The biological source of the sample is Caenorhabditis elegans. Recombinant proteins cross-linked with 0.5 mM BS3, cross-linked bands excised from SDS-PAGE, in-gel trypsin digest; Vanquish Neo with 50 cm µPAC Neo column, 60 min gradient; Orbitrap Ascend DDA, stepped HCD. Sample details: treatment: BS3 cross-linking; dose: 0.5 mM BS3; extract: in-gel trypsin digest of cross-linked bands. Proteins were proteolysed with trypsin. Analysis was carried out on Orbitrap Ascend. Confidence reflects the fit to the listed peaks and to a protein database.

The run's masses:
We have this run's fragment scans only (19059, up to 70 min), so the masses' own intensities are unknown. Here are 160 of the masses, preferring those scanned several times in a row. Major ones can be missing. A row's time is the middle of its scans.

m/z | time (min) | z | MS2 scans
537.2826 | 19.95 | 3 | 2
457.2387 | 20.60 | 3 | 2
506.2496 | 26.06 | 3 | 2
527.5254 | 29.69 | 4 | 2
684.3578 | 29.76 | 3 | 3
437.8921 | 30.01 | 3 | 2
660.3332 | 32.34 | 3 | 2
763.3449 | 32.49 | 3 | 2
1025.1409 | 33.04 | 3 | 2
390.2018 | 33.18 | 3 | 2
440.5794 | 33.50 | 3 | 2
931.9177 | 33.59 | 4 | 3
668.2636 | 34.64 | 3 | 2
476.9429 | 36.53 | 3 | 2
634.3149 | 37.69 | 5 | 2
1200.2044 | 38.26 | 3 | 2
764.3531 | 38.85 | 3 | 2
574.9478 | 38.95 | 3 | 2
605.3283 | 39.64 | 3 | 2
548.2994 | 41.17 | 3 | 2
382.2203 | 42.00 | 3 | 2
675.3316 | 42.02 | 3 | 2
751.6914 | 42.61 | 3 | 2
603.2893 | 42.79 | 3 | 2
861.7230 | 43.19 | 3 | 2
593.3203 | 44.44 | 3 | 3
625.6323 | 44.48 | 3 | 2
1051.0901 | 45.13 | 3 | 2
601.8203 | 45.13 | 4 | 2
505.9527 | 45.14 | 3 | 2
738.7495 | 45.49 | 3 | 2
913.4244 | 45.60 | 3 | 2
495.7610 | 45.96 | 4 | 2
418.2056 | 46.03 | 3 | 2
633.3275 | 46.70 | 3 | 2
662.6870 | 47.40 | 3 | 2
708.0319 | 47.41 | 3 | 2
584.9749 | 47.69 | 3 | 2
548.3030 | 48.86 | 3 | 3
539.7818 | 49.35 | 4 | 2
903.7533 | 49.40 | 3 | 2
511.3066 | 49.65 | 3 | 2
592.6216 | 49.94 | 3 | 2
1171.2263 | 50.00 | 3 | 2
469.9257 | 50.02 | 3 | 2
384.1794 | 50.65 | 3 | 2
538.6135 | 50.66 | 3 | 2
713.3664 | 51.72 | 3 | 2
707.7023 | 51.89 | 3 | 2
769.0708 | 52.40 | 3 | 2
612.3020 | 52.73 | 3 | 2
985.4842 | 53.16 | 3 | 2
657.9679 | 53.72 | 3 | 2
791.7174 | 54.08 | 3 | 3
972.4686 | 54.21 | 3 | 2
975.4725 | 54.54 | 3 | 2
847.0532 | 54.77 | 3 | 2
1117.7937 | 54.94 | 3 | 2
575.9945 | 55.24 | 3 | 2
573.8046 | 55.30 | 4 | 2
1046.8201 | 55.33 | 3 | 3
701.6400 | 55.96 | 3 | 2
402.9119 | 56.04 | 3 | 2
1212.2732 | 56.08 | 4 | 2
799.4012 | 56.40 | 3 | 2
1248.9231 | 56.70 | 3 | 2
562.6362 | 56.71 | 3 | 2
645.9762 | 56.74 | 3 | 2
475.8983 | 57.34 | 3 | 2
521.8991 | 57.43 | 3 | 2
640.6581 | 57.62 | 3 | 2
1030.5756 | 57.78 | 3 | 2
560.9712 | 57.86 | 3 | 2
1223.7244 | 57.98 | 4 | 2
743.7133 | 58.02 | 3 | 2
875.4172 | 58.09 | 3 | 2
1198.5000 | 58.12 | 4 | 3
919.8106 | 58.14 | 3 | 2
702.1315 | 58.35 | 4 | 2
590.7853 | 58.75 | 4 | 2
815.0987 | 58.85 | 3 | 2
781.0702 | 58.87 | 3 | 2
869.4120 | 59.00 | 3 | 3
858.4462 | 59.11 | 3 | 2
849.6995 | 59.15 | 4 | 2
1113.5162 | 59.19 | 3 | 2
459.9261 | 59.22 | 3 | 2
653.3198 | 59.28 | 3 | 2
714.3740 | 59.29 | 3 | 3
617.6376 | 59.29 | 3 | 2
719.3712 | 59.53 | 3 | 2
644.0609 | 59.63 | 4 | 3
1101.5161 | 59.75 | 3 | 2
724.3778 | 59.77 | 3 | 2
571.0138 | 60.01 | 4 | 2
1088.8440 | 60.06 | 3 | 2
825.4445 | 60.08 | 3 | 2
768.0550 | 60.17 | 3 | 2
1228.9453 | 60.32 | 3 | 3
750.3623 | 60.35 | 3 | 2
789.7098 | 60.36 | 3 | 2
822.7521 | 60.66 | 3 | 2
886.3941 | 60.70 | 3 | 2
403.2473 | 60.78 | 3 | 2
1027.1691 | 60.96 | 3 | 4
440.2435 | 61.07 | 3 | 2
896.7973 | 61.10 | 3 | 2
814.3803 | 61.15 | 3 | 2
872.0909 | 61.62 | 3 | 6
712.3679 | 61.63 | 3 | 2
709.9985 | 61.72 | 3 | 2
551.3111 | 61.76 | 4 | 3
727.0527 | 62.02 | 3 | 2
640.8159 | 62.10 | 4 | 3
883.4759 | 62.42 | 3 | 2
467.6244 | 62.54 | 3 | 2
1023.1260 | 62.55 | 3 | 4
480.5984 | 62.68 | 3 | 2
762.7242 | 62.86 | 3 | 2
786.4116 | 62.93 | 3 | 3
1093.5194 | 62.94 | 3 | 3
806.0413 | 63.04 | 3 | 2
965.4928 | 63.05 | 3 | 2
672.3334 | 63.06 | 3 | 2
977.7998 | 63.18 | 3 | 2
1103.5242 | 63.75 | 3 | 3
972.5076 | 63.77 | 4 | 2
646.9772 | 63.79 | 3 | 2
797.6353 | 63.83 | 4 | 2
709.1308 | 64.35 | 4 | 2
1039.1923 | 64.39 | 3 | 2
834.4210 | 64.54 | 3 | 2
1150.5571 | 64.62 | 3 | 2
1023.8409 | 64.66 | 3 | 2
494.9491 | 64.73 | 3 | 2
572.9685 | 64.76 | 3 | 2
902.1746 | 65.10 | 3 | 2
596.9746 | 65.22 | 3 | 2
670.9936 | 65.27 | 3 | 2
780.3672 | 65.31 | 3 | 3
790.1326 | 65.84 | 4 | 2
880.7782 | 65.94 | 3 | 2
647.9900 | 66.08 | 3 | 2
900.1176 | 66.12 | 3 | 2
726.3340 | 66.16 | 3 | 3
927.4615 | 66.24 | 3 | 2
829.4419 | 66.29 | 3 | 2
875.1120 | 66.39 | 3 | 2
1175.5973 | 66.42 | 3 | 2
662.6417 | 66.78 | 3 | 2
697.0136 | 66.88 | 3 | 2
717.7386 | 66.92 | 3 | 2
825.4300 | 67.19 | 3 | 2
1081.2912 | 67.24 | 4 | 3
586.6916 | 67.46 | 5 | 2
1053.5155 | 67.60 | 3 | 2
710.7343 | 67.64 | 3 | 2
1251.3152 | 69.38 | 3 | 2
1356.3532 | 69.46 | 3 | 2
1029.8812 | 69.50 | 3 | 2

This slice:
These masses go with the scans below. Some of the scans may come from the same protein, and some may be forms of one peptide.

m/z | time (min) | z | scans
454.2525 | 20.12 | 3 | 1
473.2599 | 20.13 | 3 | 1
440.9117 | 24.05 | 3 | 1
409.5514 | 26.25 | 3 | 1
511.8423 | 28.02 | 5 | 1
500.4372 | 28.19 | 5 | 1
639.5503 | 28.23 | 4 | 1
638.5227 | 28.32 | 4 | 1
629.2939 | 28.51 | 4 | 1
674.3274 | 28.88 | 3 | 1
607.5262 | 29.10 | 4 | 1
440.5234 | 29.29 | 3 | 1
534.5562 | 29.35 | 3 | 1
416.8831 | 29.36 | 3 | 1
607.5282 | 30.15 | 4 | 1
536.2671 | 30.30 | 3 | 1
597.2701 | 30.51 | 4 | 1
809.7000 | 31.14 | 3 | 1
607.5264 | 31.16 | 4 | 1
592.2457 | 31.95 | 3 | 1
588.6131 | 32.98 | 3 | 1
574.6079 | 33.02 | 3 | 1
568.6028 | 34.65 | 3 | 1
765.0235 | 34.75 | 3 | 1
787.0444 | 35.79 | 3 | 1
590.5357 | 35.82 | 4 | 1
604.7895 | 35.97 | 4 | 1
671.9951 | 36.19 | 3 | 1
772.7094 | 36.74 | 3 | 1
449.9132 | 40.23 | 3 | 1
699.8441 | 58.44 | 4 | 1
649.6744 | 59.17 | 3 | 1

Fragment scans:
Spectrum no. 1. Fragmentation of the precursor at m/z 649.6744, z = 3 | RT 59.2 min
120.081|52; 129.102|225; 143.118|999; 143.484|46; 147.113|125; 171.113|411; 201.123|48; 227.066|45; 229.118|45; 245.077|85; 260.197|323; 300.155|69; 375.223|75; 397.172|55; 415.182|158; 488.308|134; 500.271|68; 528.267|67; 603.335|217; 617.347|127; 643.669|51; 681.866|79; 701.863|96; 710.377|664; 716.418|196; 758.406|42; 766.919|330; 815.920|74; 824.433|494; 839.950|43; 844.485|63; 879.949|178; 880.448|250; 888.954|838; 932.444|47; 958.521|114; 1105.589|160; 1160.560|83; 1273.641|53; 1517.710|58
Peak labels: imm(F) at 120.081, y1-H2O at 129.102, a2 at 143.118, y1 at 147.113, b2 at 171.113, internal DL-CO at 201.123, internal ED-H2O at 227.066, internal DL at 229.118, internal ED at 245.077, y2 at 260.197, b3 at 300.155, y3 at 375.223, b4-H2O at 397.172, b4 at 415.182, y4 at 488.308, a5 at 500.271, b5 at 528.267, y5 at 603.335, y10 2+ at 617.347, prec-H2O 3+ at 643.669, y11 2+ at 681.866, y12-NH3 2+ at 701.863, y12 2+ at 710.377, y6 at 716.418, y13-NH3 2+ at 758.406, y13 2+ at 766.919, y14-NH3 2+ at 815.920, y14 2+ at 824.433, y7 at 844.485, y15-H2O 2+ at 879.949, y15-NH3 2+ at 880.448, y15 2+ at 888.954, y8 at 958.521, y9 at 1105.589
Best hit: GIEDLGEKFNQLDLDLK
ID confidence: 0.99

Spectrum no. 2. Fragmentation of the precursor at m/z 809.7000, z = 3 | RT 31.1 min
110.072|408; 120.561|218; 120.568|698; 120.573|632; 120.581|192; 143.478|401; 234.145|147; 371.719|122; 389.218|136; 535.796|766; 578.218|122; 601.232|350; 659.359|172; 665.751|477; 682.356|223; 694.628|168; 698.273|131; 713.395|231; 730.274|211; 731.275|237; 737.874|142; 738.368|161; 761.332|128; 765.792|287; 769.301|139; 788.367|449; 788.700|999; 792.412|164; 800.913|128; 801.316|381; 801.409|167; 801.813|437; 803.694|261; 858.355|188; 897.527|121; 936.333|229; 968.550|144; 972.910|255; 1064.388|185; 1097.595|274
Peak labels: imm(H) at 110.072, y2 at 234.145, b9 2+ at 601.232, b10 2+ at 665.751, y13 2+ at 682.356, y7 at 713.395, b11 2+ at 730.274, y14-NH3 2+ at 737.874, b12 2+ at 765.792, prec-CH4SO 3+ at 788.367, prec-CH4SO 3+ M+1 at 788.700, b13 2+ at 801.316, b13 2+ M+1 at 801.813, prec-H2O 3+ at 803.694, y9 at 897.527, b7 at 936.333, y10 at 968.550, b8 at 1064.388, y11 at 1097.595
Best hit: [Carbamidomethyl]-M[Oxidation]EESRDDQHEEAALSAAHLSK
ID confidence: 0.15
Alternatives: M[Oxidation]E[Carbamidomethyl]ESRDDQHEEAALSAAHLSK - 0.10; M[Oxidation]EESRD[Carbamidomethyl]DQHEEAALSAAHLSK - 0.05; M[Oxidation]EESRDD[Carbamidomethyl]QHEEAALSAAHLSK - 0.05; another sequence or form - 0.65
Localization is not certain.

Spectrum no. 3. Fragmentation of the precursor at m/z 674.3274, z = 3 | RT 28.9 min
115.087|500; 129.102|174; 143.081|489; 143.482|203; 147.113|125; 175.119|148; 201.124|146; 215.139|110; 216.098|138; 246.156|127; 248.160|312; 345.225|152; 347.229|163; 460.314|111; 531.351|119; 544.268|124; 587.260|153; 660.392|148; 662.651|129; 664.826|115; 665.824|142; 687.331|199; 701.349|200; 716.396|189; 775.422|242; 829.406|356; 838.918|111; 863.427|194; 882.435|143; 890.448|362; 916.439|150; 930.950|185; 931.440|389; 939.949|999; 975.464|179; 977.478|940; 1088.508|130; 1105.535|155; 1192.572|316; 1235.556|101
Peak labels: a2 at 115.087, y1-H2O at 129.102, b2 at 143.081, y1 at 147.113, internal VT at 201.124, internal QS at 216.098, y2 at 248.160, y3 at 347.229, y4 at 460.314, y5 at 531.351, y10-H2O 2+ at 544.268, y6 at 660.392, b7 at 701.349, y7 at 775.422, b8 at 829.406, y15 2+ at 838.918, y16 2+ at 882.435, y8 at 890.448, b9 at 916.439, y17-H2O 2+ at 930.950, y17-NH3 2+ at 931.440, y17 2+ at 939.949, y18 2+ at 975.464, y9 at 977.478, y10-NH3 at 1088.508, y10 at 1105.535, y11 at 1192.572
Best hit: AAN[Deamidated]SKDIQSQSDDEALVTK
ID confidence: 0.99

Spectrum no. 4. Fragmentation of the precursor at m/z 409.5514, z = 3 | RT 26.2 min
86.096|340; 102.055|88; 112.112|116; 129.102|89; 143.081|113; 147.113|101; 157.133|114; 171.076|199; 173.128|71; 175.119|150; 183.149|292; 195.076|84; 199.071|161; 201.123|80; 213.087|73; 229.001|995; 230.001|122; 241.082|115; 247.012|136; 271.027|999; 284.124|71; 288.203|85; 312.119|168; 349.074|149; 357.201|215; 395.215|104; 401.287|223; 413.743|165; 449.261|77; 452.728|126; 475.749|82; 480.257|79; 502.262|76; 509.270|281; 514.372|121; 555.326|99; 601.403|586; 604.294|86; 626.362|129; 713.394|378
Peak labels: imm(L/I) at 86.096, a1 at 102.055, y1-H2O at 129.102, y1 at 147.113, b2-H2O at 241.082, b3-H2O at 312.119, y7 2+ at 357.201, y8 2+ at 413.743, y9 2+ at 449.261, y5 at 555.326, y6 at 626.362, y7 at 713.394
Best hit: EEAALSAAHLSK
ID confidence: 0.99

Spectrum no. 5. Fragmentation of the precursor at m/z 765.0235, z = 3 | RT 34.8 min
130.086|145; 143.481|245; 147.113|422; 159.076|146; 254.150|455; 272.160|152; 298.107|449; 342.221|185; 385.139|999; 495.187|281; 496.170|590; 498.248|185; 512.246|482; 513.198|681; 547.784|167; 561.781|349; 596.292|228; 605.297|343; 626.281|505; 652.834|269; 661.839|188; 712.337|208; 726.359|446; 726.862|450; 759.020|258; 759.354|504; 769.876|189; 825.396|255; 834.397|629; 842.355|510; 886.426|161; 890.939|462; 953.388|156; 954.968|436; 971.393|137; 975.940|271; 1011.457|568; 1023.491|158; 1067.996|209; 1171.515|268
Peak labels: y1-NH3 at 130.086, y1 at 147.113, b2 at 159.076, b3-H2O at 254.150, b3 at 272.160, y2 at 298.107, y3 at 385.139, y4-H2O at 495.187, y4-NH3 at 496.170, b10 2+ at 512.246, y4 at 513.198, b11 2+ at 561.781, b12-H2O 2+ at 596.292, b12 2+ at 605.297, y5 at 626.281, b13-H2O 2+ at 652.834, b13 2+ at 661.839, y19 3+ at 712.337, b14 2+ at 726.359, b14 2+ M+1 at 726.862, prec-H2O 3+ at 759.020, prec-NH3 3+ at 759.354, b15 2+ at 769.876, b16-H2O 2+ at 825.396, b16 2+ at 834.397, y7 at 842.355, b9 at 886.426, b17 2+ at 890.939, y8-H2O at 953.388, b18 2+ at 954.968, y8 at 971.393, y17 2+ at 975.940, y18 2+ at 1011.457, b10 at 1023.491, y19 2+ at 1067.996, y10 at 1171.515
Best hit: GTIANDKGEHVSIESEIQSC[Trioxidation]K
ID confidence: 0.90

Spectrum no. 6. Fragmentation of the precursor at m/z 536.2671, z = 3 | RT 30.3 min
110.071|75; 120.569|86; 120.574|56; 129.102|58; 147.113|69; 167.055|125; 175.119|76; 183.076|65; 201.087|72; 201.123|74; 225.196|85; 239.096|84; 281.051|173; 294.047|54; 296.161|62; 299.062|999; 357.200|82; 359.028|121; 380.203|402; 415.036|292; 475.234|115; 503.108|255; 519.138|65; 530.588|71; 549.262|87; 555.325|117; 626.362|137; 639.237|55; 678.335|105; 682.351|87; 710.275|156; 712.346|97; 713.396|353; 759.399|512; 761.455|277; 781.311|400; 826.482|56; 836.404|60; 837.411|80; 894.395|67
Relative to scan 4, this peptide measures about 380.15 Da heavier. Shared peaks include that scan's y1, y5, y6, y7 and y7 2+.
Peak labels: imm(H) at 110.071, y1-H2O at 129.102, y1 at 147.113, y7 2+ at 357.200, prec-NH3 3+ at 530.588, y5 at 555.325, y6 at 626.362, b5 at 639.237, y13 2+ at 682.351, b6 at 710.275, y7 at 713.396, b7 at 781.311, y8 at 826.482, b8 at 894.395
Best hit: DQHEEAALSAAHLSK
ID confidence: 0.99

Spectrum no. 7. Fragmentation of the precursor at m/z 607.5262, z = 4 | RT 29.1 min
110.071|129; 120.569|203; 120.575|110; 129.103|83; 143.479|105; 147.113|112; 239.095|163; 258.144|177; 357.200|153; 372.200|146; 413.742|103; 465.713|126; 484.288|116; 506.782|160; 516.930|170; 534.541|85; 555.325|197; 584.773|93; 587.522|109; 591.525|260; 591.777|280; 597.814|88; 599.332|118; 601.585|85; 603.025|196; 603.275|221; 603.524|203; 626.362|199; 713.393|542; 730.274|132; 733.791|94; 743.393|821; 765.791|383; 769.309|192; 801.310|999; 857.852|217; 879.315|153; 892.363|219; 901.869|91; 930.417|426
Peak labels: imm(H) at 110.071, y1-H2O at 129.103, y1 at 147.113, y7 2+ at 357.200, y8 2+ at 413.742, y4 at 484.288, y14 3+ at 516.930, b13 3+ at 534.541, y5 at 555.325, prec-CH4SO 4+ at 591.525, prec-CH4SO 4+ M+1 at 591.777, prec-H2O 4+ at 603.025, prec-NH3 4+ at 603.275, prec-NH3 4+ M+1 at 603.524, y6 at 626.362, y7 at 713.393, b11 2+ at 730.274, b12 2+ at 765.791, b13 2+ at 801.310, b14 2+ at 857.852, b7 at 879.315, b15-H2O 2+ at 892.363
Best hit: M[Oxidation]EESRDDQH[Carbamidomethyl]EEAALSAAHLSK
ID confidence: 0.20
Alternatives: M[Oxidation]EESRDDQHE[Carbamidomethyl]EAALSAAHLSK - 0.05; M[Oxidation]EESRDDQHEE[Carbamidomethyl]AALSAAHLSK - 0.05; another sequence or form - 0.70
Localization is not certain.

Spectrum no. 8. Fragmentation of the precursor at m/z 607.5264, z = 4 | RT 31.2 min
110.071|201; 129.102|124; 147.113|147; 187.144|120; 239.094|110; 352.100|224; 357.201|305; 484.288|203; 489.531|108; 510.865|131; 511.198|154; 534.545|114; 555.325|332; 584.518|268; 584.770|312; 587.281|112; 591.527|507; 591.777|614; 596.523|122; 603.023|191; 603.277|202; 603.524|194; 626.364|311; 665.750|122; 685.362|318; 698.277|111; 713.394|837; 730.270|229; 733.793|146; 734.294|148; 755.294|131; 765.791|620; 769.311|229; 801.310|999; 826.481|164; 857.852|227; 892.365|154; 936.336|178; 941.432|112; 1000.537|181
Peak labels: imm(H) at 110.071, y1-H2O at 129.102, y1 at 147.113, y7 2+ at 357.201, y4 at 484.288, b12 3+ at 510.865, b12 3+ M+1 at 511.198, b13 3+ at 534.545, y5 at 555.325, prec-CH4SO 4+ at 591.527, prec-CH4SO 4+ M+1 at 591.777, prec-H2O 4+ at 603.023, prec-H2O 4+ M+1 at 603.277, prec-H2O 4+ M+2 at 603.524, y6 at 626.364, b10 2+ at 665.750, y7 at 713.394, b11 2+ at 730.270, b12 2+ at 765.791, b13 2+ at 801.310, y8 at 826.481, b14 2+ at 857.852, b15-H2O 2+ at 892.365, b7 at 936.336
Best hit: [Carbamidomethyl]-M[Oxidation]EESRDDQHEEAALSAAHLSK
ID confidence: 0.35
Alternatives: M[Oxidation]EESRD[Carbamidomethyl]DQHEEAALSAAHLSK - 0.10; M[Oxidation]EESRDD[Carbamidomethyl]QHEEAALSAAHLSK - 0.10; M[Oxidation]E[Carbamidomethyl]ESRDDQHEEAALSAAHLSK - 0.10; another sequence or form - 0.35
Localization is not certain.

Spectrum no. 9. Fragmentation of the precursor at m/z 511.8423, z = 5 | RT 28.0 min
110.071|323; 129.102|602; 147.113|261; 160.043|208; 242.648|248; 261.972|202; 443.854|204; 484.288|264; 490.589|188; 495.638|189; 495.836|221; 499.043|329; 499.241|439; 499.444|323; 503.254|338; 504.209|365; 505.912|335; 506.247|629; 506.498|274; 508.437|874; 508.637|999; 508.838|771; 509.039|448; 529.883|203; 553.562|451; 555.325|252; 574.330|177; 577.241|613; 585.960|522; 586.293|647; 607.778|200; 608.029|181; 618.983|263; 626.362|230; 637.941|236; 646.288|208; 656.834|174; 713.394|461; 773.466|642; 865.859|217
Peak labels: imm(H) at 110.071, y1-H2O at 129.102, y1 at 147.113, y4 2+ at 242.648, b10 3+ at 443.854, y4 at 484.288, prec-CH4SO 5+ at 499.043, prec-CH4SO 5+ M+1 at 499.241, prec-CH4SO 5+ M+2 at 499.444, b8 2+ at 504.209, prec-NH3 5+ at 508.437, prec-NH3 5+ M+1 at 508.637, prec-NH3 5+ M+2 at 508.838, prec-NH3 5+ M+3 at 509.039, b12 3+ at 529.883, b13 3+ at 553.562, y5 at 555.325, b14 3+ at 577.241, y6 at 626.362, y7 at 713.394
Best hit: KM[Oxidation]EESRDDQH[Carbamidomethyl]EEAALSAAHLSK
ID confidence: 0.20
Alternatives: KM[Oxidation]EESRDDQHE[Carbamidomethyl]EAALSAAHLSK - 0.05; KM[Oxidation]EESRDDQHEE[Carbamidomethyl]AALSAAHLSK - 0.05; another sequence or form - 0.70
Localization is not certain.

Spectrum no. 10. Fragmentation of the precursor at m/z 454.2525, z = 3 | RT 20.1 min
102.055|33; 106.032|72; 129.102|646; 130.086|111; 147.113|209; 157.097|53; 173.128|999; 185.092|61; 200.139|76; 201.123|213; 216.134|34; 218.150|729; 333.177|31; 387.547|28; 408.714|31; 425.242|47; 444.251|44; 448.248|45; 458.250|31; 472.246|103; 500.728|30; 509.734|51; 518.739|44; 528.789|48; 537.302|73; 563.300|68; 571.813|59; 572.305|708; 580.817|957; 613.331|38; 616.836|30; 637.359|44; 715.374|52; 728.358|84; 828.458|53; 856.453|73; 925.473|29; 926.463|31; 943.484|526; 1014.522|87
Peak labels: imm(E) at 102.055, y1-H2O at 129.102, y1-NH3 at 130.086, y1 at 147.113, a2 at 173.128, y2-H2O at 200.139, b2 at 201.123, internal SK at 216.134, y2 at 218.150, y3 at 333.177, y10 3+ at 387.547, b7 2+ at 408.714, y11 3+ at 425.242, prec-H2O 3+ at 448.248, b8 2+ at 458.250, y9-NH3 2+ at 528.789, y9 2+ at 537.302, b10-H2O 2+ at 563.300, y10-H2O 2+ at 571.813, b10 2+ at 572.305, y10 2+ at 580.817, y11 2+ at 637.359
Best hit: SLSKDREVLDAK
ID confidence: 0.99

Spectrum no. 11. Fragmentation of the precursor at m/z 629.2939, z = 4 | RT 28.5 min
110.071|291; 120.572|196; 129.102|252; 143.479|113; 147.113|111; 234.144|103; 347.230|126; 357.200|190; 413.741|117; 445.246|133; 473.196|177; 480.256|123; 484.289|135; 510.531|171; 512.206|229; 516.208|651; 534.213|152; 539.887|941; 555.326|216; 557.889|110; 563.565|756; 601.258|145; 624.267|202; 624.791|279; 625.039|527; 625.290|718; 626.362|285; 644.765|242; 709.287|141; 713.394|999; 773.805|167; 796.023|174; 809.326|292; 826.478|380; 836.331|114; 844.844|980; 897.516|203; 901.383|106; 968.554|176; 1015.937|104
Relative to scan 6, the neutral mass is about 907.37 Da heavier. The peaks in common include scan 6's y1, y5, y6, y7, y7 2+ and y8.
Peak labels: imm(H) at 110.071, y1-H2O at 129.102, y1 at 147.113, y2 at 234.144, y3 at 347.230, y7 2+ at 357.200, y8 2+ at 413.741, b11 3+ at 473.196, y4 at 484.289, b8 2+ at 512.206, b12 3+ at 516.208, b13 3+ at 539.887, y5 at 555.326, b14 3+ at 563.565, b15 3+ at 601.258, prec-H2O 4+ at 624.791, prec-NH3 4+ at 625.039, prec-NH3 4+ M+1 at 625.290, y6 at 626.362, b10 2+ at 644.765, b11 2+ at 709.287, y7 at 713.394, b12 2+ at 773.805, y21 3+ at 796.023, b13 2+ at 809.326, y8 at 826.478, b14-NH3 2+ at 836.331, b14 2+ at 844.844, y9 at 897.516, b15 2+ at 901.383, y10 at 968.554, b18 2+ at 1015.937
Best hit: KM[Dioxidation]EESRDDQHEEAALSAAHLSK
ID confidence: 0.80
Alternatives: another sequence or form - 0.20

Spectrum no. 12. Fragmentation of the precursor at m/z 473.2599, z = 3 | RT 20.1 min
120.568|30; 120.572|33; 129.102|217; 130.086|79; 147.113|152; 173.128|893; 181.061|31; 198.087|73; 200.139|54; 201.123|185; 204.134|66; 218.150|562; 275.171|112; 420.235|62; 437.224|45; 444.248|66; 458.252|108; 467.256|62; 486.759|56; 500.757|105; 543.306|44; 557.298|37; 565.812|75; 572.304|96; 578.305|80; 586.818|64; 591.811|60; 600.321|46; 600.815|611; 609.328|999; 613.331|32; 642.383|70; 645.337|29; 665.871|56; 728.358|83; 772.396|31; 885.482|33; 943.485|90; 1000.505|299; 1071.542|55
Peak labels: y1-H2O at 129.102, y1-NH3 at 130.086, y1 at 147.113, a2 at 173.128, y2-H2O at 200.139, b2 at 201.123, y2 at 218.150, b7 2+ at 437.224, y7 2+ at 444.248, prec-H2O 3+ at 467.256, b8 2+ at 486.759, b9 2+ at 543.306, y9-NH3 2+ at 557.298, y9 2+ at 565.812, b10-H2O 2+ at 591.811, y10-H2O 2+ at 600.321, b10 2+ at 600.815, y10 2+ at 609.328, y11 2+ at 665.871
Best hit: SLSKDRE[Carbamidomethyl]VLDAK
ID confidence: 0.40
Alternatives: SLSK[Carbamidomethyl]DREVLDAK - 0.25; SLSKD[Carbamidomethyl]REVLDAK - 0.10; another sequence or form - 0.25
Localization is not certain.

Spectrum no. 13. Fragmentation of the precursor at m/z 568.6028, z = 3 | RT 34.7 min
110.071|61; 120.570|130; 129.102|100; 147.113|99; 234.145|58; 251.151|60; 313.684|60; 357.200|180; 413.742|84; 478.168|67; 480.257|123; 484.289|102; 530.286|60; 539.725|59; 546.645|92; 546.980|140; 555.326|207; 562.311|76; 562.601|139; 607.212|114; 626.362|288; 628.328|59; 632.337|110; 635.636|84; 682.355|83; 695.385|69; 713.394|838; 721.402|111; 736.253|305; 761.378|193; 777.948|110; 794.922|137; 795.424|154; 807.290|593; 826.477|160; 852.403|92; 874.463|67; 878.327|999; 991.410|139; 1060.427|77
Peak labels: imm(H) at 110.071, y1-H2O at 129.102, y1 at 147.113, y2 at 234.145, internal HL at 251.151, y6 2+ at 313.684, y7 2+ at 357.200, y8 2+ at 413.742, b4 at 478.168, y4 at 484.289, b10 2+ at 539.725, y5 at 555.326, prec-H2O 3+ at 562.601, b5 at 607.212, y6 at 626.362, y13 2+ at 682.355, y7-H2O at 695.385, y7 at 713.394, b6 at 736.253, b7 at 807.290, y8 at 826.477, prec 2+ at 852.403, b8 at 878.327, b9 at 991.410, b10-H2O at 1060.427
Best hit: D[Dehydrated]DQHEEAALSAAHLSK
ID confidence: 0.45
Alternatives: DD[Dehydrated]QHEEAALSAAHLSK - 0.45; another sequence or form - 0.10
Localization is not certain.

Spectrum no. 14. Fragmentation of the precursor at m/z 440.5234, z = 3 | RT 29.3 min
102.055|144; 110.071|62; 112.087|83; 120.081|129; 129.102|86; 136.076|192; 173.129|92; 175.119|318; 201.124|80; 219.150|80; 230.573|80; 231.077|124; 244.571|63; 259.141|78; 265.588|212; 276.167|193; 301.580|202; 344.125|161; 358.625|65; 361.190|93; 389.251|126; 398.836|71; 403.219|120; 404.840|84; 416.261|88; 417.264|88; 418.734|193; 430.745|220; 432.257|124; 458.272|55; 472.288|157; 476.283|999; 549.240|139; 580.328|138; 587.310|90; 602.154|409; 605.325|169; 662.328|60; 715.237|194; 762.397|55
Peak labels: imm(E) at 102.055, imm(R-NH3) at 112.087, imm(Y) at 136.076, internal SL-CO at 173.129, y1 at 175.119, internal SL at 201.124, y2-NH3 at 259.141, y2 at 276.167, b4 2+ at 301.580, y3 at 389.251, y4-H2O at 458.272, y4 at 476.283, y5-H2O at 587.310, b4 at 602.154, y5 at 605.325, b5 at 715.237
Best hit: YRNDLESLTR with an iron(III) ion in place of three protons (+52.911 Da) (unlocalised)
ID confidence: 0.90

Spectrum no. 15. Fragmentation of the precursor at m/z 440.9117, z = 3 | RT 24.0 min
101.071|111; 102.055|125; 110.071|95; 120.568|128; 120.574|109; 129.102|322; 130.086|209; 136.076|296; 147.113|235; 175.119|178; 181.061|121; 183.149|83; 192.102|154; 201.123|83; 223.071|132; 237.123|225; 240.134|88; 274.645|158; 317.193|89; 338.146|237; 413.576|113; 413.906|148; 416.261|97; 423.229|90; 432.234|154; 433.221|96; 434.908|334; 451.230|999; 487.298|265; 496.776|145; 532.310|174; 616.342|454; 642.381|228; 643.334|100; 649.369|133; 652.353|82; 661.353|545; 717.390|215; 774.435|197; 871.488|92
Peak labels: a1 at 101.071, imm(E) at 102.055, y1-H2O at 129.102, y1-NH3 at 130.086, y1 at 147.113, b7 2+ at 423.229, prec-H2O 3+ at 434.908, y8 2+ at 496.776
Best hit: QSIM[Oxidation]LQKETVK
ID confidence: 0.40
Alternatives: another sequence or form - 0.60

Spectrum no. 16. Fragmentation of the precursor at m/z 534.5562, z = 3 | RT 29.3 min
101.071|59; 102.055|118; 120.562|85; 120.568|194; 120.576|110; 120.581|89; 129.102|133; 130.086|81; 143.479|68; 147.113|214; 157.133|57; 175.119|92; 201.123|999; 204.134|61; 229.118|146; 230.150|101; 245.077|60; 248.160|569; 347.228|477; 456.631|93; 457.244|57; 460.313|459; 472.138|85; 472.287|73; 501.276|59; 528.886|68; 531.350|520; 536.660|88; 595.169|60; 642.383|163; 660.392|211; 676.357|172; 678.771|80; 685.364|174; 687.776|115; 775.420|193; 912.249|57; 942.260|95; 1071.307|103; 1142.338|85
Compared with scan 3, this peptide measures about 419.31 Da lighter. Recurring here: that scan's y1, y2, y3, y4, y5, y6 and y7.
Peak labels: imm(Q) at 101.071, imm(E) at 102.055, y1-H2O at 129.102, y1-NH3 at 130.086, y1 at 147.113, a2 at 201.123, b2 at 229.118, y2-H2O at 230.150, internal DE at 245.077, y2 at 248.160, y3 at 347.228, internal IQSQ at 457.244, y4 at 460.313, y5 at 531.350, y6-H2O at 642.383, y6 at 660.392, y7 at 775.420, b8 at 942.260, b9 at 1071.307, b10 at 1142.338
Best hit: DIQSQSDDEALVTK + an iron(III) ion in place of three protons (+52.911 Da) (site open)
ID confidence: 0.90

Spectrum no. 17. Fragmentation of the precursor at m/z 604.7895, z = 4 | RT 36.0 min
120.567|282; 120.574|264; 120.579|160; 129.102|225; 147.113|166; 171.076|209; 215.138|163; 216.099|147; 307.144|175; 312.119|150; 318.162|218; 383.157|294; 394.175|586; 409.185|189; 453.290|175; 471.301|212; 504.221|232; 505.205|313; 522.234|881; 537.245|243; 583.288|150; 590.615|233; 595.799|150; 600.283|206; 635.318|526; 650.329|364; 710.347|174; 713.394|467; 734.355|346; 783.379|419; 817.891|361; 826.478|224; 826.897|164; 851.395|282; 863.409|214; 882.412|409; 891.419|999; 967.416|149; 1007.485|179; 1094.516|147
Peak labels: nothing assigned
Best hit: none found

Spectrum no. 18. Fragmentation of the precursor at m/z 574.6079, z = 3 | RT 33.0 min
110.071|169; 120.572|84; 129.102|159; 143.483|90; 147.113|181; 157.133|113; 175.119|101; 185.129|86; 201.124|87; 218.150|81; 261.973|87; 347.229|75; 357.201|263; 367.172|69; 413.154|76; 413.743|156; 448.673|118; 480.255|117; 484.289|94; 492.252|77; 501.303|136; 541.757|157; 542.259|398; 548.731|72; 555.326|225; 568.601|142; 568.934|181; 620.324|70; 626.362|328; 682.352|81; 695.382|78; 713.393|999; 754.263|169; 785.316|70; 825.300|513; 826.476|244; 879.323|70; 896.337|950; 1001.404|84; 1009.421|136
Against scan 6, the neutral mass is about 115.02 Da heavier. Shared peaks include that scan's y1, y5, y6, y7, y7 2+, y8 and y13 2+. Shifted by that mass: that scan's b5 to 754.263 (b6 here), b6 to 825.300 (b7 here), b7 to 896.337 (b8 here), b8 to 1009.421 (b9 here).
Peak labels: imm(H) at 110.071, y1-H2O at 129.102, y1 at 147.113, internal AL-CO at 157.133, internal AL at 185.129, internal LS at 201.124, y3 at 347.229, y7 2+ at 357.201, internal SAAH at 367.172, b7 2+ at 413.154, y8 2+ at 413.743, b8 2+ at 448.673, y4 at 484.289, b10 2+ at 548.731, y5 at 555.326, prec-H2O 3+ at 568.601, prec-NH3 3+ at 568.934, y6 at 626.362, y13 2+ at 682.352, y7-H2O at 695.382, y7 at 713.393, b6 at 754.263, b7 at 825.300, y8 at 826.476, b8 at 896.337, b9 at 1009.421
Best hit: DDQHEEAALSAAHLSK
ID confidence: 0.99

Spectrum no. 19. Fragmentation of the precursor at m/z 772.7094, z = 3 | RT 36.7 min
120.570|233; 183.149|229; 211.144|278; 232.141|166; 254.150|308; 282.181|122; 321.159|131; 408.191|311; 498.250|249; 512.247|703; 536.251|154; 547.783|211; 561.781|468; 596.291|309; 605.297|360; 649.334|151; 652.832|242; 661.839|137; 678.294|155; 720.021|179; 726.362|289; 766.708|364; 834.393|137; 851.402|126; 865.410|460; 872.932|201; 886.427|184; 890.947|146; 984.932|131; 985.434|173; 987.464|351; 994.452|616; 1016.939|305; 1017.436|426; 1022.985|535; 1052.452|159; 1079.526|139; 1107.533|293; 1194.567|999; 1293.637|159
Relative to scan 5, this peptide measures about 23.06 Da heavier. Recurring here: that scan's b9, b10 2+, b11 2+, b12 2+, b13 2+, b14 2+, b16 2+ and b17 2+. Moved by the same mass: scan 5's y2 to 321.159, y3 to 408.191, y4 to 536.251, y5 to 649.334, y7 to 865.410.
Peak labels: b3-H2O at 254.150, y2 at 321.159, y3 at 408.191, b10 2+ at 512.247, y4 at 536.251, b11 2+ at 561.781, b12-H2O 2+ at 596.291, b12 2+ at 605.297, y5 at 649.334, b13-H2O 2+ at 652.832, b13 2+ at 661.839, y19 3+ at 720.021, b14 2+ at 726.362, prec-H2O 3+ at 766.708, b16 2+ at 834.393, y7 at 865.410, y15 2+ at 872.932, b9 at 886.427, b17 2+ at 890.947, y17 2+ at 987.464, y8 at 994.452, y18 2+ at 1022.985, y19 2+ at 1079.526, y9 at 1107.533, y10 at 1194.567, y11 at 1293.637
Best hit: GTIANDKGEHVSIESEIQSC[Propionamide]K
ID confidence: 0.75
Alternatives: another sequence or form - 0.25

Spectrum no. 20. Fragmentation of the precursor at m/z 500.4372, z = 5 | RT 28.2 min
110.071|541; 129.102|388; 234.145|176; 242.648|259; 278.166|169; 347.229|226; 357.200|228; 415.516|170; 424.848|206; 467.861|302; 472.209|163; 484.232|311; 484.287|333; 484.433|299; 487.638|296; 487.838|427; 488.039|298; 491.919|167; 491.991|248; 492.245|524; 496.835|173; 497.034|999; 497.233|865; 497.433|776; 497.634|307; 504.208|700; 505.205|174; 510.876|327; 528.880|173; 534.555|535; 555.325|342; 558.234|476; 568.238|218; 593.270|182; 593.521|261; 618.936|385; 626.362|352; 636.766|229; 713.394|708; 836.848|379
Compared with scan 18, this peptide measures about 776.35 Da heavier. The peaks in common include that scan's y3, y4, y5, y6, y7 and y7 2+. Moved by the same mass, divided by the ion's charge: scan 18's b8 2+ to 836.848 (b14 2+ here).
Peak labels: imm(H) at 110.071, y1-H2O at 129.102, y2 at 234.145, y4 2+ at 242.648, y5 2+ at 278.166, y3 at 347.229, y7 2+ at 357.200, b10 3+ at 424.848, b11 3+ at 467.861, y4 at 484.287, prec-CH4SO 5+ at 487.638, prec-CH4SO 5+ M+1 at 487.838, prec-CH4SO 5+ M+2 at 488.039, prec-H2O 5+ at 496.835, prec-NH3 5+ at 497.034, prec-NH3 5+ M+1 at 497.233, prec-NH3 5+ M+2 at 497.433, prec-NH3 5+ M+3 at 497.634, b8 2+ at 504.208, b12 3+ at 510.876, b13 3+ at 534.555, y5 at 555.325, b14 3+ at 558.234, b9 2+ at 568.238, y6 at 626.362, b10 2+ at 636.766, y7 at 713.394, b14 2+ at 836.848
Best hit: KM[Oxidation]EESRDDQHEEAALSAAHLSK
ID confidence: 0.99

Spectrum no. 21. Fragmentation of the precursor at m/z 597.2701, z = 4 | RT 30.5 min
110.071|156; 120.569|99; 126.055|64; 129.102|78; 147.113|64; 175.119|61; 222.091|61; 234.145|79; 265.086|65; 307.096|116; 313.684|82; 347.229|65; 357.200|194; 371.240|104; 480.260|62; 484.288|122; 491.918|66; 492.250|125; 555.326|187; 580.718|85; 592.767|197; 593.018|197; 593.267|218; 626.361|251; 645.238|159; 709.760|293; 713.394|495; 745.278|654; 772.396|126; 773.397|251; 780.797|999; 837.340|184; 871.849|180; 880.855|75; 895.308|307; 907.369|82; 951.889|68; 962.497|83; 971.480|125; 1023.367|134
Against scan 18, the neutral mass is about 664.25 Da heavier. Recurring here: scan 18's y1, y3, y4, y5, y6, y7 and y7 2+. Shifted by that mass, divided by the ion's charge: that scan's b7 2+ to 745.278 (b12 2+ here), b8 2+ to 780.797 (b13 2+ here), b10 2+ to 880.855 (b15 2+ here).
Peak labels: imm(H) at 110.071, y1-H2O at 129.102, y1 at 147.113, y2 at 234.145, a2 at 265.086, y6 2+ at 313.684, y3 at 347.229, y7 2+ at 357.200, y4 at 484.288, y5 at 555.326, b9 2+ at 580.718, prec-H2O 4+ at 592.767, prec-NH3 4+ at 593.018, prec-NH3 4+ M+1 at 593.267, y6 at 626.361, b10 2+ at 645.238, b11 2+ at 709.760, y7 at 713.394, b12 2+ at 745.278, b13 2+ at 780.797, b14 2+ at 837.340, b15-H2O 2+ at 871.849, b15 2+ at 880.855, b7 at 895.308, b16-H2O 2+ at 907.369, b17 2+ at 951.889, b8 at 1023.367
Best hit: M[Dioxidation]EESRDDQHEEAALSAAHLSK
ID confidence: 0.85
Alternatives: another sequence or form - 0.15

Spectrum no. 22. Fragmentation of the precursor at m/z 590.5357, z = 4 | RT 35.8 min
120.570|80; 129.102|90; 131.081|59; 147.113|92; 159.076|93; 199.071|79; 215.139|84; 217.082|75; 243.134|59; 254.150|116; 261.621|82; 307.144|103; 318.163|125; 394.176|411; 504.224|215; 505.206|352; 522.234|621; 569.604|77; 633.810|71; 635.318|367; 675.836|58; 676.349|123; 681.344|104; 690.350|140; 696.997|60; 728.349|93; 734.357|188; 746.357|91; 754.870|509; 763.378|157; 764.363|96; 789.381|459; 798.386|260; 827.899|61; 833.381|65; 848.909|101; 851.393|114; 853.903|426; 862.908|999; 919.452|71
Peak labels: y1-H2O at 129.102, a2 at 131.081, y1 at 147.113, b2 at 159.076, internal ES-H2O at 199.071, internal TI at 215.139, internal ES at 217.082, internal IE at 243.134, b3-H2O at 254.150, y4 2+ at 261.621, y2 at 307.144, y5 2+ at 318.163, y3 at 394.176, y4-H2O at 504.224, y4-NH3 at 505.206, y4 at 522.234, b12 2+ at 633.810, y5 at 635.318, b13-H2O 2+ at 681.344, b13 2+ at 690.350, y12-H2O 2+ at 728.349, y19 3+ at 734.357, y6-H2O at 746.357, b14 2+ at 754.870, y6 at 764.363, b15-H2O 2+ at 789.381, b15 2+ at 798.386, y7-H2O at 833.381, y7 at 851.393, b16-H2O 2+ at 853.903, b16 2+ at 862.908, b17 2+ at 919.452
Best hit: GTIANDKGEH[Carbamidomethyl]VSIESEIQSC[Carbamidomethyl]K
ID confidence: 0.25
Alternatives: GTIANDK[Carbamidomethyl]GEHVSIESEIQSC[Carbamidomethyl]K - 0.25; GTIANDKGE[Carbamidomethyl]HVSIESEIQSC[Carbamidomethyl]K - 0.10; GTIAND[Carbamidomethyl]KGEHVSIESEIQSC[Carbamidomethyl]K - 0.10; another sequence or form - 0.30
Localization is not certain.

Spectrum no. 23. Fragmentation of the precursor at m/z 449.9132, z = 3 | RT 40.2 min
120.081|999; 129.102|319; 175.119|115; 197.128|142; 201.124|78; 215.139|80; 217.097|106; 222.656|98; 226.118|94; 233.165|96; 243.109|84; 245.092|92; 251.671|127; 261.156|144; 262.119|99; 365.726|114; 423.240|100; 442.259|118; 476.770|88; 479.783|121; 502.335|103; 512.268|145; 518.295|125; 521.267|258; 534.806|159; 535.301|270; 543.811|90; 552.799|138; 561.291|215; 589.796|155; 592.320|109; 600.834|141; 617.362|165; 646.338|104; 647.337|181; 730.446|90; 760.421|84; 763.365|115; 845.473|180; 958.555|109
Peak labels: imm(F) at 120.081, y1-H2O at 129.102, internal NQ at 243.109, b2-NH3 at 245.092, y4 2+ at 251.671, y2 at 261.156, b2 at 262.119, y6 2+ at 365.726, y7 2+ at 423.240, y8 2+ at 479.783, y4 at 502.335, y9-H2O 2+ at 534.806, y9-NH3 2+ at 535.301, y9 2+ at 543.811, y10 2+ at 600.834, y5 at 617.362, y6 at 730.446, y7 at 845.473, y8 at 958.555
Best hit: FNQLDLDLKNK
ID confidence: 0.99

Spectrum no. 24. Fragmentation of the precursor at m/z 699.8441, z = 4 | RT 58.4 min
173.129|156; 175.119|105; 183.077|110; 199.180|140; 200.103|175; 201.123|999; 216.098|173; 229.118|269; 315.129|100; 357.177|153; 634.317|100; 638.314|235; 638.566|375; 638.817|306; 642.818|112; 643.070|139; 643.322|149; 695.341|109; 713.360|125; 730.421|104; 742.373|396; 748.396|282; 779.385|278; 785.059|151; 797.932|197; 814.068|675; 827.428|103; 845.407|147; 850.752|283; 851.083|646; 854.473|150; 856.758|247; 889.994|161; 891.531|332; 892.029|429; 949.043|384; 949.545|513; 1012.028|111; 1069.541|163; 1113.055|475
Peak labels: y1 at 175.119, a2 at 201.123, internal QS at 216.098, b2 at 229.118, b3 at 357.177, y22 4+ at 642.818, y22 4+ M+1 at 643.070, y22 4+ M+2 at 643.322, prec-H2O 4+ at 695.341, y18 3+ at 713.360, y19 3+ at 742.373, y12 2+ at 748.396, y20 3+ at 785.059, y13 2+ at 797.932, y21 3+ at 814.068, y14 2+ at 854.473, y22 3+ at 856.758, y15 2+ at 889.994, y17 2+ at 1012.028, y18 2+ at 1069.541, y19 2+ at 1113.055
Best hit: DIQSQSDDEALVTKYRNDLESLTR
ID confidence: 0.90

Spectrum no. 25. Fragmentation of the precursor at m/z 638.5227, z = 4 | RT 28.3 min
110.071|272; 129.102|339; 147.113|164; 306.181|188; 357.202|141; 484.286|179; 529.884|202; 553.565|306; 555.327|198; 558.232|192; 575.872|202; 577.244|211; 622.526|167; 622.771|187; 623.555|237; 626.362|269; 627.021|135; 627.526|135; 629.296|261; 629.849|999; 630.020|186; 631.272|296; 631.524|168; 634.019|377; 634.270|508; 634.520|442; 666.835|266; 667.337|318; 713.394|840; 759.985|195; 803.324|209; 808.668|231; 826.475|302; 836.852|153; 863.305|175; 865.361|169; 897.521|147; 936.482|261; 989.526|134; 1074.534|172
Peak labels: imm(H) at 110.071, y1-H2O at 129.102, y1 at 147.113, y7 2+ at 357.202, y4 at 484.286, y5 at 555.327, b14 3+ at 575.872, prec-CH4SO 4+ at 622.526, prec-CH4SO 4+ M+1 at 622.771, y6 at 626.362, prec-H2O 4+ at 634.019, prec-NH3 4+ at 634.270, prec-NH3 4+ M+1 at 634.520, y7 at 713.394, y8 at 826.475, b14 2+ at 863.305, y9 at 897.521
Best hit: KM[Oxidation]EESRDDQHEEAALSAAHLSK with an iron(III) ion in place of three protons (+52.911 Da); the site is not settled
ID confidence: 0.40
Alternatives: another sequence or form - 0.60

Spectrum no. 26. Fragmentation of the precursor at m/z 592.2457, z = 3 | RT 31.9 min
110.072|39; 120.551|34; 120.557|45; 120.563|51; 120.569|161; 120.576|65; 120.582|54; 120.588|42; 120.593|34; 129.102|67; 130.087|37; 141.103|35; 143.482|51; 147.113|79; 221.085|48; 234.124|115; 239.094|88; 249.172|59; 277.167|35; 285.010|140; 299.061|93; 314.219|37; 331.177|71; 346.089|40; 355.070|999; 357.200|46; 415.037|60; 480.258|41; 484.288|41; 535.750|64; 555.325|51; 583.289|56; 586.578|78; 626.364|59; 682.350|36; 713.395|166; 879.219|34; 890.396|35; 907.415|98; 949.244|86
Peak labels: imm(H) at 110.072, y1-H2O at 129.102, y1-NH3 at 130.087, y1 at 147.113, y7 2+ at 357.200, y4 at 484.288, y5 at 555.325, y6 at 626.364, y13 2+ at 682.350, y7 at 713.395, b8 at 949.244
Best hit: DDQHEEAALSAAHLSK with an iron(III) ion in place of three protons (+52.911 Da); the site is not settled
ID confidence: 0.40
Alternatives: another sequence or form - 0.60

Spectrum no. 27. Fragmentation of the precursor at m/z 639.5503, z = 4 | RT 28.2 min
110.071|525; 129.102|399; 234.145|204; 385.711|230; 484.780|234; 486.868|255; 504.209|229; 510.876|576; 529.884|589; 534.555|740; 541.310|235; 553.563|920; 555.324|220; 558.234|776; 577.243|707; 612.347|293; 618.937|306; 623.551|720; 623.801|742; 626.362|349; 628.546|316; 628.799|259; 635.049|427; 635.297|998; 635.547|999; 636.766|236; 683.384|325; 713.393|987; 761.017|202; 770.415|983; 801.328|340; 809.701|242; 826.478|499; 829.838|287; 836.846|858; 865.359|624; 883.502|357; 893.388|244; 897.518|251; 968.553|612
Peak labels: imm(H) at 110.071, y1-H2O at 129.102, y2 at 234.145, y7 2+ at 385.711, b8 2+ at 504.209, b12 3+ at 510.876, b13 3+ at 534.555, y4 at 541.310, b14 3+ at 558.234, y5 at 612.347, prec-CH4SO 4+ at 623.551, prec-CH4SO 4+ M+1 at 623.801, prec-H2O 4+ at 635.049, prec-NH3 4+ at 635.297, prec-NH3 4+ M+1 at 635.547, b10 2+ at 636.766, y6 at 683.384, y7 at 770.415, b13 2+ at 801.328, y21 3+ at 809.701, b14 2+ at 836.846, y8 at 883.502, b15 2+ at 893.388
Best hit: KM[Oxidation]EESRDDQHEEAALSAAH[Carbamidomethyl]LSK
ID confidence: 0.50
Alternatives: KM[Oxidation]EESRDDQHE[Carbamidomethyl]EAALSAAHLSK - 0.10; KM[Oxidation]EESRDDQHEE[Carbamidomethyl]AALSAAHLSK - 0.10; another sequence or form - 0.30
Localization is not certain.

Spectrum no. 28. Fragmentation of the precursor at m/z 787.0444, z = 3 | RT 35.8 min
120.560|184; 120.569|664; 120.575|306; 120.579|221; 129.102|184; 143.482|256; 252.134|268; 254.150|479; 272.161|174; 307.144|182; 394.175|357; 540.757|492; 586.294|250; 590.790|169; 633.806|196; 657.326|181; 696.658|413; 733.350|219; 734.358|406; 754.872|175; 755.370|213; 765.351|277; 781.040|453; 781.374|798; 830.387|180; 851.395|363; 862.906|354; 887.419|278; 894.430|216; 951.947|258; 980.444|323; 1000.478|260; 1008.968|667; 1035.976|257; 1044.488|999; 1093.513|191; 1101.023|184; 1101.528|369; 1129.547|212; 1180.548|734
Against scan 5, the neutral mass is about 66.06 Da heavier. The peaks in common include scan 5's b3. Shifted by that mass, divided by the ion's charge: scan 5's y17 2+ to 1008.968, y18 2+ to 1044.488, y19 2+ to 1101.023, y19 3+ to 734.358.
Peak labels: y1-H2O at 129.102, b3-H2O at 254.150, b3 at 272.161, y2 at 307.144, y3 at 394.175, b10 2+ at 540.757, b12 2+ at 633.806, y18 3+ at 696.658, y19 3+ at 734.358, b14 2+ at 754.872, b14 2+ M+1 at 755.370, prec-H2O 3+ at 781.040, prec-NH3 3+ at 781.374, y14 2+ at 830.387, y7 at 851.395, b16 2+ at 862.906, y15 2+ at 894.430, y16 2+ at 951.947, y8 at 980.444, y17 2+ at 1008.968, y18-NH3 2+ at 1035.976, y18 2+ at 1044.488, y9 at 1093.513, y19 2+ at 1101.023, y19 2+ M+1 at 1101.528, y10 at 1180.548
Best hit: GTIANDKGEH[Carbamidomethyl]VSIESEIQSC[Carbamidomethyl]K
ID confidence: 0.50
Alternatives: GTIANDKGE[Carbamidomethyl]HVSIESEIQSC[Carbamidomethyl]K - 0.20; another sequence or form - 0.30
Localization is not certain.

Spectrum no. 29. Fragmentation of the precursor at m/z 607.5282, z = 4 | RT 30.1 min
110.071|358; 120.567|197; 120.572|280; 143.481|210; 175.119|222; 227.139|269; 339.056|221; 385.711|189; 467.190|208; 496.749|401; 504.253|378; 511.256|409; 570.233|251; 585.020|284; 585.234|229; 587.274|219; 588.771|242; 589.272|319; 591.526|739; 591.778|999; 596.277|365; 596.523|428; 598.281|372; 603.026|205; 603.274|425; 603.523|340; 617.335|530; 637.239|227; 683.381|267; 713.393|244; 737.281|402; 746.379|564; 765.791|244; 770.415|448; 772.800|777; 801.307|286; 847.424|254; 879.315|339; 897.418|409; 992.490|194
Peak labels: imm(H) at 110.071, y7 2+ at 385.711, internal HEEA at 467.190, prec-CH4SO 4+ at 591.526, prec-CH4SO 4+ M+1 at 591.778, prec-H2O 4+ at 603.026, prec-NH3 4+ at 603.274, prec-NH3 4+ M+1 at 603.523, b10 2+ at 637.239, y6 at 683.381, b12 2+ at 737.281, y7 at 770.415, b13 2+ at 772.800, b7 at 879.315
Best hit: M[Oxidation]EESRDDQHEEAALSAAH[Carbamidomethyl]LSK
ID confidence: 0.25
Alternatives: M[Oxidation]EESRDDQHEEAALSAAHLSK[Carbamidomethyl] - 0.15; another sequence or form - 0.60
Localization is not certain.

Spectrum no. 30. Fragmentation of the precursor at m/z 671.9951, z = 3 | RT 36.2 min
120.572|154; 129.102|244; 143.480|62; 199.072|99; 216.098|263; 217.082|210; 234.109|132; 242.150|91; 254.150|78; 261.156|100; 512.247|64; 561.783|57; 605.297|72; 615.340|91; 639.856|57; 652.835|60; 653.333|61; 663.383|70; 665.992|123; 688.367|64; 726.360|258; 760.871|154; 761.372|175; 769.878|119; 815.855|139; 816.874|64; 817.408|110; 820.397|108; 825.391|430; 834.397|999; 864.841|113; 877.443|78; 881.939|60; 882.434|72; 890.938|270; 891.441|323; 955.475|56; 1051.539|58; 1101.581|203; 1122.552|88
Relative to scan 5, this peptide measures about 279.09 Da lighter. Recurring here: that scan's b10 2+, b11 2+, b12 2+, b14 2+, b15 2+, b16 2+ and b17 2+. Moved by the same mass: scan 5's y4 to 234.109 (y2 here).
Peak labels: y2-H2O at 216.098, y2-NH3 at 217.082, y2 at 234.109, internal IQ at 242.150, b3-H2O at 254.150, b10 2+ at 512.247, b11 2+ at 561.783, b12 2+ at 605.297, b13-H2O 2+ at 652.835, b13-H2O 2+ M+1 at 653.333, prec-H2O 3+ at 665.992, b14 2+ at 726.360, b15-H2O 2+ at 760.871, b15-H2O 2+ M+1 at 761.372, b15 2+ at 769.878, b16-H2O 2+ at 825.391, b16 2+ at 834.397, b17-H2O 2+ at 881.939, b17-NH3 2+ at 882.434, b17 2+ at 890.938, b17 2+ M+1 at 891.441, b11 at 1122.552
Best hit: GTIANDKGEHVSIESEIQS
ID confidence: 0.90

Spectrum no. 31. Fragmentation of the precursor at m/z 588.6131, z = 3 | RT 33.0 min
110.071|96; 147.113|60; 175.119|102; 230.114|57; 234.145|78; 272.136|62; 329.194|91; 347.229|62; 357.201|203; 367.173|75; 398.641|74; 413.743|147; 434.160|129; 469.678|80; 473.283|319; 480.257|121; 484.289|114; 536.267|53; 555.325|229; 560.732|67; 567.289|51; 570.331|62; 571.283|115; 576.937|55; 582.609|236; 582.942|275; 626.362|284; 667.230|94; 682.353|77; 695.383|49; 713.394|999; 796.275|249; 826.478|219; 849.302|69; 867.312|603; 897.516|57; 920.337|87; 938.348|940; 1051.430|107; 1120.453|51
Compared with scan 18, this peptide measures about 42.02 Da heavier. Shared peaks include that scan's y4, y5, y6, y7, y7 2+, y8, y8 2+ and y13 2+. Moved by the same mass, divided by the ion's charge: that scan's b6 to 796.275, b7 to 867.312, b7 2+ to 434.160, b8 to 938.348, b8 2+ to 469.678.
Peak labels: imm(H) at 110.071, y1 at 147.113, internal SAA at 230.114, y2 at 234.145, y3 at 347.229, y7 2+ at 357.201, internal SAAH at 367.173, b6 2+ at 398.641, y8 2+ at 413.743, b7 2+ at 434.160, b8 2+ at 469.678, y4 at 484.289, y15 3+ at 536.267, y5 at 555.325, b10-H2O 2+ at 560.732, prec-H2O 3+ at 582.609, prec-NH3 3+ at 582.942, y6 at 626.362, b5 at 667.230, y13 2+ at 682.353, y7-H2O at 695.383, y7 at 713.394, b6 at 796.275, y8 at 826.478, b7-H2O at 849.302, b7 at 867.312, y9 at 897.516, b8-H2O at 920.337, b8 at 938.348, b9 at 1051.430, b10-H2O at 1120.453
Best hit: [Acetyl]-DDQHEEAALSAAHLSK
ID confidence: 0.85
Alternatives: another sequence or form - 0.15

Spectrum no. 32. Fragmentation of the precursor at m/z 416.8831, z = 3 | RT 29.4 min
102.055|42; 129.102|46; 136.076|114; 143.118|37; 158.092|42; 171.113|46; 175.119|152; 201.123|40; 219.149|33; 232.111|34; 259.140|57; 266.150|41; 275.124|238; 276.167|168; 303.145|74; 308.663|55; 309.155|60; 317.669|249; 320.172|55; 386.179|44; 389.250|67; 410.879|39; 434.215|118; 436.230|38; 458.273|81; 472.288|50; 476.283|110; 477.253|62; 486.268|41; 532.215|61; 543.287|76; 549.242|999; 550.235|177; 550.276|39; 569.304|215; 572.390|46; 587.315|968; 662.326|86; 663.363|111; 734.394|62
Compared with scan 14, this peptide measures about 70.92 Da lighter. Recurring here: scan 14's y1, y2, y3 and y4.
Peak labels: imm(Y) at 136.076, y1-NH3 at 158.092, y1 at 175.119, internal SL at 201.123, y2-NH3 at 259.140, b4 2+ at 275.124, y2 at 276.167, b2-NH3 at 303.145, b2 at 320.172, internal RND at 386.179, y3 at 389.250, prec-H2O 3+ at 410.879, b3 at 434.215, y4-H2O at 458.273, y4 at 476.283, b4-NH3 at 532.215, y9 2+ at 543.287, b4 at 549.242, y5-H2O at 569.304, y5 at 587.315, b5 at 662.326
Best hit: YRNDLE[Dehydrated]SLTR
ID confidence: 0.60
Alternatives: YRNDLES[Dehydrated]LTR - 0.30
Localization is not certain.

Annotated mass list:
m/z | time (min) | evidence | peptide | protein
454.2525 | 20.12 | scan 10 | SLSKDREVLDAK | mix-1
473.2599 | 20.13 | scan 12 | SLSKDRE[Carbamidomethyl]VLDAK (only a guess) | mix-1, if the peptide is right
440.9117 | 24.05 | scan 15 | QSIM[Oxidation]LQKETVK (only a guess) | mix-1, if the peptide is right
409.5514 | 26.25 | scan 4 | EEAALSAAHLSK | mix-1
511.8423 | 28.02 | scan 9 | KM[Oxidation]EESRDDQH[Carbamidomethyl]EEAALSAAHLSK (only a guess) | mix-1, if the peptide is right
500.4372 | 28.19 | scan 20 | KM[Oxidation]EESRDDQHEEAALSAAHLSK | mix-1
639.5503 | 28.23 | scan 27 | KM[Oxidation]EESRDDQHEEAALSAAH[Carbamidomethyl]LSK (only a guess) | mix-1, if the peptide is right
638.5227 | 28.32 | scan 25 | KM[Oxidation]EESRDDQHEEAALSAAHLSK + an iron(III) ion in place of three protons (+52.911 Da) (site open) (only a guess) | mix-1, if the peptide is right
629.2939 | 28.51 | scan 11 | KM[Dioxidation]EESRDDQHEEAALSAAHLSK (uncertain) | mix-1, if the peptide is right
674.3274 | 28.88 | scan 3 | AAN[Deamidated]SKDIQSQSDDEALVTK | mix-1
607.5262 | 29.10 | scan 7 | M[Oxidation]EESRDDQH[Carbamidomethyl]EEAALSAAHLSK (only a guess) | mix-1, if the peptide is right
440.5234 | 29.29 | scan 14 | YRNDLESLTR plus an iron(III) ion in place of three protons (+52.911 Da), site not determined | mix-1
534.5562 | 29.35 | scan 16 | DIQSQSDDEALVTK, carrying an iron(III) ion in place of three protons (+52.911 Da) at an undetermined site | mix-1
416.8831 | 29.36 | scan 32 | YRNDLE[Dehydrated]SLTR (site uncertain) | mix-1
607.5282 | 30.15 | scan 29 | M[Oxidation]EESRDDQHEEAALSAAH[Carbamidomethyl]LSK (only a guess) | mix-1, if the peptide is right
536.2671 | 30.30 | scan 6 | DQHEEAALSAAHLSK | mix-1
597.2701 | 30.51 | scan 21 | M[Dioxidation]EESRDDQHEEAALSAAHLSK | mix-1
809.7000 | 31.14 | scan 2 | [Carbamidomethyl]-M[Oxidation]EESRDDQHEEAALSAAHLSK (only a guess) | mix-1, if the peptide is right
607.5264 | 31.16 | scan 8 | [Carbamidomethyl]-M[Oxidation]EESRDDQHEEAALSAAHLSK (only a guess) | mix-1, if the peptide is right
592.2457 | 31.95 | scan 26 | DDQHEEAALSAAHLSK with an iron(III) ion in place of three protons (+52.911 Da); the site is not settled (only a guess) | mix-1, if the peptide is right
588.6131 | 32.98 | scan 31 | [Acetyl]-DDQHEEAALSAAHLSK | mix-1
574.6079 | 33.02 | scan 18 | DDQHEEAALSAAHLSK | mix-1
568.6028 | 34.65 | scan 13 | D[Dehydrated]DQHEEAALSAAHLSK (site uncertain) | mix-1
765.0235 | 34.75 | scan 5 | GTIANDKGEHVSIESEIQSC[Trioxidation]K | mix-1
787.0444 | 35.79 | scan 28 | GTIANDKGEH[Carbamidomethyl]VSIESEIQSC[Carbamidomethyl]K (uncertain) | mix-1, if the peptide is right
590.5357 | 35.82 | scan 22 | GTIANDKGEH[Carbamidomethyl]VSIESEIQSC[Carbamidomethyl]K (only a guess) | mix-1, if the peptide is right
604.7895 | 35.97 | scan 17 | unknown | -
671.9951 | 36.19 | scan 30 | GTIANDKGEHVSIESEIQS | mix-1
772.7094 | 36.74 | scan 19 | GTIANDKGEHVSIESEIQSC[Propionamide]K (uncertain) | mix-1, if the peptide is right
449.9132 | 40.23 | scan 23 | FNQLDLDLKNK | mix-1
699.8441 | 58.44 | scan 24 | DIQSQSDDEALVTKYRNDLESLTR | mix-1
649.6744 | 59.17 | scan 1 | GIEDLGEKFNQLDLDLK | mix-1

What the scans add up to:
- Scans 1, 3, 4, 5, 6, 10, 13, 14, 16, 18, 20, 21, 23, 24, 30, 31 and 32: 14 peptides of Mitotic chromosome and X-chromosome-associated protein mix-1 (mix-1, Q09591). These scans cover residues 260-278, 284-305, 336-347 and 356-405 of its 1244 residues. Scans 2, 7, 8, 9, 11, 12, 15, 19, 22, 25, 26, 27, 28 and 29 may belong here too.